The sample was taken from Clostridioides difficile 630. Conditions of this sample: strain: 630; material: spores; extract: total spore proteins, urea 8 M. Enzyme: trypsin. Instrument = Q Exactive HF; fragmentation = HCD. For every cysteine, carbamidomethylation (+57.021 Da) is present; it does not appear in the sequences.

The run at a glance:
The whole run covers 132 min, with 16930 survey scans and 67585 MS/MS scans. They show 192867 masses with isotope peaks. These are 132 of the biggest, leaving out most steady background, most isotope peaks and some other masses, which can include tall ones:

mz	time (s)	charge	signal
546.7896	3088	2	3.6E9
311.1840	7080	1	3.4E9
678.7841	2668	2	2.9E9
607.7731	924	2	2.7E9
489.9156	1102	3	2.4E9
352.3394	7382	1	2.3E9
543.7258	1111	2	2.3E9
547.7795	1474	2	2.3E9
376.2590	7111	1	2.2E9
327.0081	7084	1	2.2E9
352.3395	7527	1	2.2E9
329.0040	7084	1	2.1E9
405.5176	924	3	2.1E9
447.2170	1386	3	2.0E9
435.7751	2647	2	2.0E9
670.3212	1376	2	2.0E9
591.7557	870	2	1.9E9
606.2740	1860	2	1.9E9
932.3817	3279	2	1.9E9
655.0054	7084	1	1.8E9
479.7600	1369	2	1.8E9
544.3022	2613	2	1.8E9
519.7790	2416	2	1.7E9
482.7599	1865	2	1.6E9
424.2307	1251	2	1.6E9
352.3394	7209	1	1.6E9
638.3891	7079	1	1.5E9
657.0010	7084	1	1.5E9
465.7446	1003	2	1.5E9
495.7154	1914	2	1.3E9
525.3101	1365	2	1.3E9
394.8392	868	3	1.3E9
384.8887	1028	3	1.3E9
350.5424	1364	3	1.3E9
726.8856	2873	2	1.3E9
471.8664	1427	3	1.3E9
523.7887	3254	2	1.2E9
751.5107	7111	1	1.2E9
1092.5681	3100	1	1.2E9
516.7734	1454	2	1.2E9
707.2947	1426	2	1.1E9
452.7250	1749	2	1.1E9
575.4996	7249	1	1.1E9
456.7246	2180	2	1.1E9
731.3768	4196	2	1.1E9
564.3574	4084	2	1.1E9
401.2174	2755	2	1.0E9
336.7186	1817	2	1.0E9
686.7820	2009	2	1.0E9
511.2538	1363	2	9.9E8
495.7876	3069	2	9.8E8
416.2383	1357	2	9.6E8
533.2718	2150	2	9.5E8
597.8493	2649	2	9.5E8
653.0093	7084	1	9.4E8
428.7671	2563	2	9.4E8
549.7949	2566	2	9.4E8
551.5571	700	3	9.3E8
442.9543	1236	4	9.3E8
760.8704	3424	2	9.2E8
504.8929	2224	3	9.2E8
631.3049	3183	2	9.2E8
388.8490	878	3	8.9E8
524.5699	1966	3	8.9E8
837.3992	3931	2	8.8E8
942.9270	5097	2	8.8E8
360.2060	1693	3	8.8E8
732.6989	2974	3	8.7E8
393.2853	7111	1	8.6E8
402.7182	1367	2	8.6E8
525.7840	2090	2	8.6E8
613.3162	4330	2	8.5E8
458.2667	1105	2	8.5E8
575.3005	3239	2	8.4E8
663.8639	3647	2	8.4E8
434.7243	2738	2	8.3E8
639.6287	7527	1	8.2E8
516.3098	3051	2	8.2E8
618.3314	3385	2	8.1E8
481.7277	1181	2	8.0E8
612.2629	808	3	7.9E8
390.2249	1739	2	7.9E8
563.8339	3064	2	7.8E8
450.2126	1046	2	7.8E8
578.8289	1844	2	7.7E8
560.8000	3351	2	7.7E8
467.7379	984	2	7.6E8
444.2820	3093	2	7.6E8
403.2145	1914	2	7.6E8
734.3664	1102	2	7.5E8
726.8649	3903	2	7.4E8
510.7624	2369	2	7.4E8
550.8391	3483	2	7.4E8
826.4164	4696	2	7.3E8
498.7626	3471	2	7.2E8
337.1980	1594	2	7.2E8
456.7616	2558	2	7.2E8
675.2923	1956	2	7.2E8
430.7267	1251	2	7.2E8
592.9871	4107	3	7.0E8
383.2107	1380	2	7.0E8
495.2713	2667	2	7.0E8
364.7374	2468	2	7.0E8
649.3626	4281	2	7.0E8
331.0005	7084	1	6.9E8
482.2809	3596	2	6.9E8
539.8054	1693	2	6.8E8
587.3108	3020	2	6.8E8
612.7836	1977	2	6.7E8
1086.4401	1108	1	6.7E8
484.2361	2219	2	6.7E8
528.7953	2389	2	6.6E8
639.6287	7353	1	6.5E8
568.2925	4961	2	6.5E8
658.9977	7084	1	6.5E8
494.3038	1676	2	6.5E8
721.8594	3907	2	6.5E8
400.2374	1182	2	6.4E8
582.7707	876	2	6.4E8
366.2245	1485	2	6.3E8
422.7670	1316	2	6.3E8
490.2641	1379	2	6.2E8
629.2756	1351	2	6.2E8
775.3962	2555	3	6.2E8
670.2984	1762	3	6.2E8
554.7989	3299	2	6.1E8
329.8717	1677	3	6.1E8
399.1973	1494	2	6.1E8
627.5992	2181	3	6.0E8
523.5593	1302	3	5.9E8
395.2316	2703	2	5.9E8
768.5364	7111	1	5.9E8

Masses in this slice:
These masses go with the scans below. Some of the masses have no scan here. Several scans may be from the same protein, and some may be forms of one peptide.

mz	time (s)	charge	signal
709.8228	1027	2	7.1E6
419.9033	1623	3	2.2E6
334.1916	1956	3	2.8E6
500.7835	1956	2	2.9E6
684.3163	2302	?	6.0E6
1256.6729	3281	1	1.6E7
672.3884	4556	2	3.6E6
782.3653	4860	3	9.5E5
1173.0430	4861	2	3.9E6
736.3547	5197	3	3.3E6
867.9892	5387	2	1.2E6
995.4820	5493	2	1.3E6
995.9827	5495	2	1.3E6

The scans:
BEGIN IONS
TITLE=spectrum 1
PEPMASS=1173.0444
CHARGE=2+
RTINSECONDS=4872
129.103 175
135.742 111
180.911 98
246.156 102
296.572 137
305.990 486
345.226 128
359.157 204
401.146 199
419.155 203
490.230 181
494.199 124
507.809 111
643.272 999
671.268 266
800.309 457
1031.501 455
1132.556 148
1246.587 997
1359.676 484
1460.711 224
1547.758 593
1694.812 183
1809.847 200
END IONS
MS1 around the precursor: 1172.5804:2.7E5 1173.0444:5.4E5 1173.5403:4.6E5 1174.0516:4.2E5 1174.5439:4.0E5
Annotated peaks:
| m/z | ion |
|---|---|
| 246.156 | y2 |
| 345.226 | y3 |
| 359.157 | int. SGVD |
| 419.155 | b4-H2O |
| 1031.501 | y9 |
| 1132.556 | y10 |
| 1246.587 | y11 |
| 1359.676 | y12 |
| 1460.711 | y13 |
| 1547.758 | y14 |
| 1694.812 | y15 |
| 1809.847 | y16 |
Leading candidate: EYSGVDFSTINTDEEALEVAR (99%)
Source protein: Lysine--tRNA ligase (lysS, Q181F2)

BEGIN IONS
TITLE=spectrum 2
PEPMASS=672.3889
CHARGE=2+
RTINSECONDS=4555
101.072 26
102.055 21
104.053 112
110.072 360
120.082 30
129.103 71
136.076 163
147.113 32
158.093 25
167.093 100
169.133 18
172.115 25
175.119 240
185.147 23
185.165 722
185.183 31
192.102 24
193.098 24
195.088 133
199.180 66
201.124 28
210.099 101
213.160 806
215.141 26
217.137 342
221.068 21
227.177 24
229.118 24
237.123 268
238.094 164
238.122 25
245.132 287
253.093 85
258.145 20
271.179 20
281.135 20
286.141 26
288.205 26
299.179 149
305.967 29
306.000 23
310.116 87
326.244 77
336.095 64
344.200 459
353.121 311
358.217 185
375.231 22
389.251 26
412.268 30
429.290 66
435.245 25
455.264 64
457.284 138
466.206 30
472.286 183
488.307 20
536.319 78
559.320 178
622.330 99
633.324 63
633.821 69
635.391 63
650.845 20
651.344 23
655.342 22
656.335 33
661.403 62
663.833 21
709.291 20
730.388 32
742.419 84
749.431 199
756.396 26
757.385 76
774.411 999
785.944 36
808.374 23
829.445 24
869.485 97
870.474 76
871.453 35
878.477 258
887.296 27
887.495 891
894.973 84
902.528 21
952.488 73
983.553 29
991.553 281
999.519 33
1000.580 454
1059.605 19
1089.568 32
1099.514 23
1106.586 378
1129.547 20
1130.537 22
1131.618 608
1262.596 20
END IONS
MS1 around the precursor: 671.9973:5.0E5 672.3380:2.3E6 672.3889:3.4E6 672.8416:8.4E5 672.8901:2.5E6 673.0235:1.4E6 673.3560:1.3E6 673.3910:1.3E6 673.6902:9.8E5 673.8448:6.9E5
Annotated peaks:
| m/z | ion |
|---|---|
| 104.053 | imm M |
| 158.093 | y1-NH3 |
| 175.119 | y1 |
| 185.165 | a2 |
| 199.180 | int. LL-CO |
| 201.124 | int. SI |
| 213.160 | b2 |
| 215.141 | int. LT |
| 217.137 | int. IM-CO |
| 227.177 | int. LL |
| 245.132 | int. IM |
| 271.179 | y2-NH3 |
| 288.205 | y2 |
| 344.200 | b3 |
| 358.217 | int. IML |
| 429.290 | a4 |
| 435.245 | y8-H2O^2 |
| 455.264 | y4-NH3 |
| 457.284 | b4 |
| 472.286 | y4 |
| 559.320 | y5 |
| 656.335 | y6-NH3 |
| 756.396 | y7-H2O |
| 757.385 | y7-NH3 |
| 774.411 | y7 |
| 869.485 | y8-H2O |
| 870.474 | y8-NH3 |
| 887.495 | y8 |
| 983.553 | y9-NH3 |
| 1000.580 | y9 |
| 1131.618 | y10 |
Leading candidate: VIMLLTNSPSIR (99%)
Source protein: Lysine--tRNA ligase (lysS, Q181F2)

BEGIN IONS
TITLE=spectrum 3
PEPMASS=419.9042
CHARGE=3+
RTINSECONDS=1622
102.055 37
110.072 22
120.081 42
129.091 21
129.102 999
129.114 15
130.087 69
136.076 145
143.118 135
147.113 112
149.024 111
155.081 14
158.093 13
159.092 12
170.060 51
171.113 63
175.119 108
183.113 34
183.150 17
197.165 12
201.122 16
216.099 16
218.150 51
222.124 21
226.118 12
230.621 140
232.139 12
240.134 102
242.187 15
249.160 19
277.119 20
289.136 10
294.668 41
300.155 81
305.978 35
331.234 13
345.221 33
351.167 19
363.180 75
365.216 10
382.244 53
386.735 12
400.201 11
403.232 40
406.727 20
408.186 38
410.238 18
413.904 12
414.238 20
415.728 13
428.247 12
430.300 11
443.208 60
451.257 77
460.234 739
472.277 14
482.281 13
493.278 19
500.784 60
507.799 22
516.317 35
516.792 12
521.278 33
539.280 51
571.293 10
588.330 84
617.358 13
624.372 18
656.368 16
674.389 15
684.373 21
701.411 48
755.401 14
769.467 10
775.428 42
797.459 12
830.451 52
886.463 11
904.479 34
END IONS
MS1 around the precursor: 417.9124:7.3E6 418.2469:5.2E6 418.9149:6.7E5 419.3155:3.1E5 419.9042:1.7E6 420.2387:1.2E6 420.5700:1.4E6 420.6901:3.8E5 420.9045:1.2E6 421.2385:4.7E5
Annotated peaks:
| m/z | ion |
|---|---|
| 102.055 | a1 |
| 129.114 | imm R |
| 158.093 | y1-NH3 |
| 175.119 | y1 |
| 230.621 | y4^2 |
| 240.134 | b2-H2O |
| 289.136 | y2-NH3 |
| 294.668 | y5^2 |
| 300.155 | int. GIE |
| 363.180 | y3 |
| 406.727 | y7-H2O^2 |
| 410.238 | b4-H2O |
| 413.904 | precursor-H2O^3 |
| 415.728 | y7^2 |
| 428.247 | b4 |
| 443.208 | y4-NH3 |
| 460.234 | y4 |
| 472.277 | y8^2 |
| 500.784 | y9^2 |
| 539.280 | b5-H2O |
| 588.330 | y5 |
| 701.411 | y6 |
| 830.451 | y7 |
Leading candidate: EKGIEIKPGMR (99%)
Source protein: Lysine--tRNA ligase (lysS, Q181F2)

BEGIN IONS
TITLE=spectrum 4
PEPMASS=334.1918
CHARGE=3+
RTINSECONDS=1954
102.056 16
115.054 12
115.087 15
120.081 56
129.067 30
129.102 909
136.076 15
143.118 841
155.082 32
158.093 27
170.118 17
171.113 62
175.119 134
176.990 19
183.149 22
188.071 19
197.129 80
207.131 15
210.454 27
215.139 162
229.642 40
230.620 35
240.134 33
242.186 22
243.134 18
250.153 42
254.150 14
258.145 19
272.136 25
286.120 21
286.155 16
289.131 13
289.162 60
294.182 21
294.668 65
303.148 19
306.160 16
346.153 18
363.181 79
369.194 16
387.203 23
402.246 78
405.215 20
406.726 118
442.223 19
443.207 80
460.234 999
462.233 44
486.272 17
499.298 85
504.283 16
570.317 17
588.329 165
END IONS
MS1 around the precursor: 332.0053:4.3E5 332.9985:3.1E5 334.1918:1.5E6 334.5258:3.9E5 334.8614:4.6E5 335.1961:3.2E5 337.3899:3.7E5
Against scan 3, this peptide measures about 257.14 Da lighter. Recurring here: that scan's y1, y3, y4, y4^2, y5 and y5^2. Shifted by that mass: that scan's b4 to 171.113 (b2 here).
Annotated peaks:
| m/z | ion |
|---|---|
| 102.056 | imm E |
| 143.118 | a2 |
| 155.082 | int. PG |
| 158.093 | y1-NH3 |
| 171.113 | b2 |
| 175.119 | y1 |
| 215.139 | int. IE-CO |
| 230.620 | y4^2 |
| 242.186 | int. IK |
| 243.134 | int. IE |
| 286.120 | int. PGM |
| 286.155 | y5-NH3^2 |
| 289.131 | y2-NH3 |
| 294.668 | y5^2 |
| 306.160 | y2 |
| 346.153 | y3-NH3 |
| 363.181 | y3 |
| 405.215 | b8-NH3^2 |
| 406.726 | y7-H2O^2 |
| 442.223 | y4-H2O |
| 443.207 | y4-NH3 |
| 460.234 | y4 |
| 588.329 | y5 |
Leading candidate: GIEIKPGMR (99%)
Source protein: Lysine--tRNA ligase (lysS, Q181F2)

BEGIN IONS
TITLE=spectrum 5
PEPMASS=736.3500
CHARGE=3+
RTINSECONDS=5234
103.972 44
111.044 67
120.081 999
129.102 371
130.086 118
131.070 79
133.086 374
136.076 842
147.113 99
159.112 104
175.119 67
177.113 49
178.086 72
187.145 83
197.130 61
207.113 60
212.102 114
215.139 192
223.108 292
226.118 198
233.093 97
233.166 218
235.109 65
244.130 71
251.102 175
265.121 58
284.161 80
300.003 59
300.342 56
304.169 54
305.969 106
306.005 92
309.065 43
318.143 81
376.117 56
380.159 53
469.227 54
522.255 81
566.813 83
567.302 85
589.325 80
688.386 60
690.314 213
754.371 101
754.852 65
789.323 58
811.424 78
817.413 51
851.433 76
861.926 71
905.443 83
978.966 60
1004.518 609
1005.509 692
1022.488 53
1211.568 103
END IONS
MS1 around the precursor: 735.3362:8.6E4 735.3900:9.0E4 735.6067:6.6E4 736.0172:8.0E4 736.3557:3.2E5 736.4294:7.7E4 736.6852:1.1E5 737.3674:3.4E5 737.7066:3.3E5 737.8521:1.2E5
Annotated peaks: no assignments
Leading candidate: no confident match

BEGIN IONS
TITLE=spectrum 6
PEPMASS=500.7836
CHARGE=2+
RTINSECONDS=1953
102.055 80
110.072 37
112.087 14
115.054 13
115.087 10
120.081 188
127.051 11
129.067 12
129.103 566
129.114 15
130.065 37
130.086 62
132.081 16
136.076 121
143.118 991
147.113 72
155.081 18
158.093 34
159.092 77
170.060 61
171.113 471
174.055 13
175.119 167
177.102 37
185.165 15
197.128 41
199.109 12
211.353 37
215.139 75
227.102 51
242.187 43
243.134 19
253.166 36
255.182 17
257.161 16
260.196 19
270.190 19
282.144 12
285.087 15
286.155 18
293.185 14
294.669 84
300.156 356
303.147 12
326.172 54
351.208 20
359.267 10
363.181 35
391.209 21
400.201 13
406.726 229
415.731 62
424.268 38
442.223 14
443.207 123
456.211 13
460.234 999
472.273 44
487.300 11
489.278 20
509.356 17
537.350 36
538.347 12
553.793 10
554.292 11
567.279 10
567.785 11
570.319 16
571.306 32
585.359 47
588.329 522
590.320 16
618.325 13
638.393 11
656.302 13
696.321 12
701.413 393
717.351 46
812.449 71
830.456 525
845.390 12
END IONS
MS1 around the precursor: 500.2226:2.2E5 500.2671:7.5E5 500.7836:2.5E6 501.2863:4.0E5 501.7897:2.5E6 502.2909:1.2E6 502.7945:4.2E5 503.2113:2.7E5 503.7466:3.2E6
Same neutral mass as scan 4, at another charge and at about the same time. Shared peaks include scan 4's b2, y1, y3, y4, y5 and y5^2.
Annotated peaks:
| m/z | ion |
|---|---|
| 102.055 | imm E |
| 112.087 | imm R-NH3 |
| 129.114 | imm R |
| 143.118 | a2 |
| 155.081 | int. PG |
| 158.093 | y1-NH3 |
| 171.113 | b2 |
| 175.119 | y1 |
| 215.139 | int. IE-CO |
| 242.187 | int. IK |
| 243.134 | int. IE |
| 282.144 | b3-H2O |
| 286.155 | y5-NH3^2 |
| 294.669 | y5^2 |
| 300.156 | b3 |
| 351.208 | y6^2 |
| 363.181 | y3 |
| 406.726 | y7-H2O^2 |
| 415.731 | y7^2 |
| 442.223 | y4-H2O |
| 443.207 | y4-NH3 |
| 460.234 | y4 |
| 472.273 | y8^2 |
| 571.306 | y5-NH3 |
| 588.329 | y5 |
| 638.393 | b6 |
| 701.413 | y6 |
| 812.449 | y7-H2O |
| 830.456 | y7 |
Leading candidate: GIEIKPGMR (99%)
Source protein: Lysine--tRNA ligase (lysS, Q181F2)

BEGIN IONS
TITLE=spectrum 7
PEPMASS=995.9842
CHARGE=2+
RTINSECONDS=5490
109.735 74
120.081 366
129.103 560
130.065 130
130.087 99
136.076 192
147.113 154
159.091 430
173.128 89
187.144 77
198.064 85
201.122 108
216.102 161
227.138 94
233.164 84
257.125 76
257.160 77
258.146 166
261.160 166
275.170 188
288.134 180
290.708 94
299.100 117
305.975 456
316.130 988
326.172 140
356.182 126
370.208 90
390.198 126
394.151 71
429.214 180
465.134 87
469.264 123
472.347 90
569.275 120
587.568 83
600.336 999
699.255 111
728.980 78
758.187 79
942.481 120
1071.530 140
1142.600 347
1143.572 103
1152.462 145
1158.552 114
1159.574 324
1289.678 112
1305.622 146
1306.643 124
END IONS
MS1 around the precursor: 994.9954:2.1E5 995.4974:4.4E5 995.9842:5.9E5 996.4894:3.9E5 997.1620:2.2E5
Annotated peaks:
| m/z | ion |
|---|---|
| 120.081 | imm F |
| 129.103 | y1-H2O |
| 130.087 | y1-NH3 |
| 147.113 | y1 |
| 159.091 | imm W |
| 257.125 | int. ANA |
| 257.160 | y2-H2O |
| 258.146 | y2-NH3 |
| 275.170 | y2 |
| 288.134 | a2 |
| 316.130 | b2 |
| 326.172 | int. DPI |
| 370.208 | int. LANA |
| 390.198 | y3 |
| 429.214 | b3 |
| 600.336 | y5 |
| 942.481 | y8 |
| 1071.530 | y9 |
| 1158.552 | y10 |
| 1305.622 | y11 |
Leading candidate: WELANAFSELNDPIDQK selected as M+1 (98%)
Source protein: Lysine--tRNA ligase (lysS, Q181F2)

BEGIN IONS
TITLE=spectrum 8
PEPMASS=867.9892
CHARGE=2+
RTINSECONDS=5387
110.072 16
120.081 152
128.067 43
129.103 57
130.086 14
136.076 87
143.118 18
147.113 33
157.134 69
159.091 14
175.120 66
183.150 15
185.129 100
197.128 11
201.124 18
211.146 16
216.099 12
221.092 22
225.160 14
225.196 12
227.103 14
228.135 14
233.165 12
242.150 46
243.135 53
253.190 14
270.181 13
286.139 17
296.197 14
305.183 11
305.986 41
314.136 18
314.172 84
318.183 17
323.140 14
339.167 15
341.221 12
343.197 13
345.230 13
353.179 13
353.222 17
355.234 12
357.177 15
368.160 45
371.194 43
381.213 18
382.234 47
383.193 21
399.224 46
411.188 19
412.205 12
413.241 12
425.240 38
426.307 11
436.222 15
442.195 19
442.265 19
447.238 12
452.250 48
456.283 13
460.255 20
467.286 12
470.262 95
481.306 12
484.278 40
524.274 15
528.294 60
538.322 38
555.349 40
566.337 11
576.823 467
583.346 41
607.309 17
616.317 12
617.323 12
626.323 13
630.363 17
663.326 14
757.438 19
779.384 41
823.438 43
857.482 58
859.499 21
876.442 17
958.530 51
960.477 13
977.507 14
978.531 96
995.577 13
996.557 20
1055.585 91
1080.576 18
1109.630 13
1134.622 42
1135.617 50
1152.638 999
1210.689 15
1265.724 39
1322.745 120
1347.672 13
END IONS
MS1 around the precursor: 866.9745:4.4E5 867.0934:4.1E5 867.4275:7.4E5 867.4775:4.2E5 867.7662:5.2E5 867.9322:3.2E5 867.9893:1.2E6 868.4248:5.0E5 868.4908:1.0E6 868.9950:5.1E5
Annotated peaks:
| m/z | ion |
|---|---|
| 157.134 | a2 |
| 175.120 | y1 |
| 183.150 | int. LP-CO |
| 185.129 | b2 |
| 211.146 | int. LP |
| 216.099 | int. TGG |
| 228.135 | int. GGL |
| 243.135 | int. LE |
| 270.181 | int. VGL |
| 286.139 | int. EVG |
| 314.172 | b3 |
| 341.221 | int. GLGI |
| 399.224 | int. LEVG |
| 413.241 | b4 |
| 442.265 | a5 |
| 452.250 | b5-H2O |
| 460.255 | y4 |
| 470.262 | b5 |
| 528.294 | y11^2 |
| 555.349 | a6 |
| 576.823 | y12^2 |
| 583.346 | b6 |
| 630.363 | y6 |
| 857.482 | y9 |
| 958.530 | y10 |
| 1055.585 | y11 |
| 1134.622 | y12-H2O |
| 1135.617 | y12-NH3 |
| 1152.638 | y12 |
| 1265.724 | y13 |
| 1322.745 | y14 |
Leading candidate: ALEVGLPPTGGLGIGIDR (99%)
Source protein: Lysine--tRNA ligase (lysS, Q181F2)

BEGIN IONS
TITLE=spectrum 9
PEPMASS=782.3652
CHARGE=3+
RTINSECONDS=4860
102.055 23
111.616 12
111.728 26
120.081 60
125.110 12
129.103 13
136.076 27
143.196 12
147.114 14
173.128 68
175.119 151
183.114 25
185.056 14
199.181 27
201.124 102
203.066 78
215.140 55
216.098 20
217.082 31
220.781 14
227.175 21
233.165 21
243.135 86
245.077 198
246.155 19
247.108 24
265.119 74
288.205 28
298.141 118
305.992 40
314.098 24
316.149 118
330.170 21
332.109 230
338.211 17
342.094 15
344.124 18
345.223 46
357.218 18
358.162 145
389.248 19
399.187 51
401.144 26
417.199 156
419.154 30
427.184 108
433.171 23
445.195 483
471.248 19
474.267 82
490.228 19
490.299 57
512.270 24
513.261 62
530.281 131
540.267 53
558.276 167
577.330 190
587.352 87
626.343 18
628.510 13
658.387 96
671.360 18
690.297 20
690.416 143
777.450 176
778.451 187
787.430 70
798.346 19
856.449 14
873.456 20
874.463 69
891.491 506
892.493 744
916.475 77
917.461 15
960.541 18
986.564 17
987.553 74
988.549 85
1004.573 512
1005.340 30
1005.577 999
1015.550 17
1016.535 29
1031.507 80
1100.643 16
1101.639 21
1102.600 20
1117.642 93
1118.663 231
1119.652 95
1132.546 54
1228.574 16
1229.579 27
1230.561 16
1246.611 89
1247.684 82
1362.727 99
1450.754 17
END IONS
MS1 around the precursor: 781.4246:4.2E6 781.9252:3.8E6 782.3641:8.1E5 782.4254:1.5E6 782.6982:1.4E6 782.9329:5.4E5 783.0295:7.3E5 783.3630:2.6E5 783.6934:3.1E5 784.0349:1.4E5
Same neutral mass as scan 1, at another charge and at about the same time. The peaks in common include that scan's y2, y3, y9 and y10.
Annotated peaks:
| m/z | ion |
|---|---|
| 102.055 | a1 |
| 120.081 | imm F |
| 136.076 | imm Y |
| 175.119 | y1 |
| 246.155 | y2 |
| 265.119 | a2 |
| 345.223 | y3 |
| 419.154 | b4-H2O |
| 474.267 | y4 |
| 587.352 | y5 |
| 658.387 | y6 |
| 787.430 | y7 |
| 916.475 | y8 |
| 1031.507 | y9 |
| 1132.546 | y10 |
| 1228.574 | y11-H2O |
| 1229.579 | y11-NH3 |
Leading candidate: EYSGVDFSTINTDEEALEVAR (90%)
Source protein: Lysine--tRNA ligase (lysS, Q181F2)

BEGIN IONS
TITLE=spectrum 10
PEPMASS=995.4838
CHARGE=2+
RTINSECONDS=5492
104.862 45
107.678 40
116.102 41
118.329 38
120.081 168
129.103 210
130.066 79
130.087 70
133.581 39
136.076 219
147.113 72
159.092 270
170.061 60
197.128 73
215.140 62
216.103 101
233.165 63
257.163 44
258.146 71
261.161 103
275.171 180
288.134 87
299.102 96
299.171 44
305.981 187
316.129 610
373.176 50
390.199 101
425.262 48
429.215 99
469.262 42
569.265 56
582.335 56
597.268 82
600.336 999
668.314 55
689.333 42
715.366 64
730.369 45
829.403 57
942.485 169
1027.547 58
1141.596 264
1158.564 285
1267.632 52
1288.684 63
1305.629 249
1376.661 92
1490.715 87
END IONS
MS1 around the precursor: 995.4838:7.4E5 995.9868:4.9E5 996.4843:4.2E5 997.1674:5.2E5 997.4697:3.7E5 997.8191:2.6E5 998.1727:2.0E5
Annotated peaks:
| m/z | ion |
|---|---|
| 120.081 | imm F |
| 129.103 | y1-H2O |
| 130.087 | y1-NH3 |
| 147.113 | y1 |
| 159.092 | imm W |
| 257.163 | y2-H2O |
| 258.146 | y2-NH3 |
| 275.171 | y2 |
| 288.134 | a2 |
| 299.171 | int. LAN |
| 316.129 | b2 |
| 373.176 | y3-NH3 |
| 390.199 | y3 |
| 429.215 | b3 |
| 582.335 | y5-H2O |
| 597.268 | b5-NH3 |
| 600.336 | y5 |
| 668.314 | b6-NH3 |
| 715.366 | y6 |
| 829.403 | y7 |
| 942.485 | y8 |
| 1158.564 | y10 |
| 1305.629 | y11 |
| 1376.661 | y12 |
| 1490.715 | y13 |
Leading candidate: WELANAFSELNDPIDQK (99%)
Source protein: Lysine--tRNA ligase (lysS, Q181F2)

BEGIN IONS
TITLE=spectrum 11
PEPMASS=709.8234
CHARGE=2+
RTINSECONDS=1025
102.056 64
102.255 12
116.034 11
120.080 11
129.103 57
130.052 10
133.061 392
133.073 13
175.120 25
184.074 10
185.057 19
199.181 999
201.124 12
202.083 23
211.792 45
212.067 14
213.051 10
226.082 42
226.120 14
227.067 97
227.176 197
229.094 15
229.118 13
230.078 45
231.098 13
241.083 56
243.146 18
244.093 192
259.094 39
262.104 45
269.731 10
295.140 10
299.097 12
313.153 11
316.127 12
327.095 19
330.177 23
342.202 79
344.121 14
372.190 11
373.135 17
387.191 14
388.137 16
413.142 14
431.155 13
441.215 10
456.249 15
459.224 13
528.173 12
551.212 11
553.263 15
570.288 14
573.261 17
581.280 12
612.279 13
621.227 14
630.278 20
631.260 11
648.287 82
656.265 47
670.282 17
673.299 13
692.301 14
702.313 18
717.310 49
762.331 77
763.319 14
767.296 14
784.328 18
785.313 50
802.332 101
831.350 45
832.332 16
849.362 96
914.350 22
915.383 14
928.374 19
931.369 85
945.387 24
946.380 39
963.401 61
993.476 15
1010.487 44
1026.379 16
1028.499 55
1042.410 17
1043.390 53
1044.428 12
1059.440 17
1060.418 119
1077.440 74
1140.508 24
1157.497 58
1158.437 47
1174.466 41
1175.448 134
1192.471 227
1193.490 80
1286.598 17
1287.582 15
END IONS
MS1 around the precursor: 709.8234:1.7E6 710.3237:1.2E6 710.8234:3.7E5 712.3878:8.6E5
Annotated peaks:
| m/z | ion |
|---|---|
| 102.056 | imm E |
| 116.034 | y1-NH3 |
| 133.061 | y1 |
| 184.074 | int. NS-H2O |
| 199.181 | a2 |
| 201.124 | int. ID-CO |
| 202.083 | int. NS |
| 227.176 | b2 |
| 229.094 | int. NN |
| 229.118 | int. ID |
| 230.078 | int. DN |
| 231.098 | int. EE-CO |
| 241.083 | int. EE-H2O |
| 243.146 | int. NK |
| 244.093 | y2-H2O |
| 259.094 | int. EE |
| 262.104 | y2 |
| 316.127 | int. NNS |
| 330.177 | int. SNK |
| 342.202 | b3 |
| 344.121 | int. DNN |
| 372.190 | int. NKE |
| 373.135 | y3-H2O |
| 387.191 | int. KEE |
| 388.137 | int. EEE |
| 431.155 | int. DNNS |
| 456.249 | b4 |
| 459.224 | int. SNKE |
| 553.263 | b5-NH3 |
| 570.288 | b5 |
| 630.278 | y5-H2O |
| 631.260 | y5-NH3 |
| 648.287 | y5 |
| 762.331 | y6 |
| 831.350 | y7-H2O |
| 832.332 | y7-NH3 |
| 849.362 | y7 |
| 945.387 | y8-H2O |
| 946.380 | y8-NH3 |
| 963.401 | y8 |
| 1010.487 | b9-H2O |
| 1028.499 | b9 |
| 1059.440 | y9-H2O |
| 1060.418 | y9-NH3 |
| 1077.440 | y9 |
| 1140.508 | b10-NH3 |
| 1174.466 | y10-H2O |
| 1175.448 | y10-NH3 |
| 1192.471 | y10 |
| 1286.598 | b11 |
Leading candidate: LIDNNSNKEEEN (99%)
Source protein: Lysine--tRNA ligase (lysS, Q181F2)

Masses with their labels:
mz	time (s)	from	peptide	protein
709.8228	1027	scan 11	LIDNNSNKEEEN	lysS
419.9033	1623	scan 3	EKGIEIKPGMR	lysS
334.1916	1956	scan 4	GIEIKPGMR	lysS
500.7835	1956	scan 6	GIEIKPGMR	lysS
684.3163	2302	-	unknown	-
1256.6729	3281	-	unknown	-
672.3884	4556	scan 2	VIMLLTNSPSIR	lysS
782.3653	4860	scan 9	EYSGVDFSTINTDEEALEVAR	lysS
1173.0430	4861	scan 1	EYSGVDFSTINTDEEALEVAR	lysS
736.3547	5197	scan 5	unknown	-
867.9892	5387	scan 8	ALEVGLPPTGGLGIGIDR	lysS
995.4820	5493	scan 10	WELANAFSELNDPIDQK	lysS
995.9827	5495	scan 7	WELANAFSELNDPIDQK selected as M+1	lysS

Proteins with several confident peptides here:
- Scans 1, 2, 3, 4, 6, 7, 8, 9, 10 and 11: 7 peptides of Lysine--tRNA ligase (lysS, Q181F2). These scans cover residues 331-362, 416-432, 459-488 and 498-509 of its 509 residues.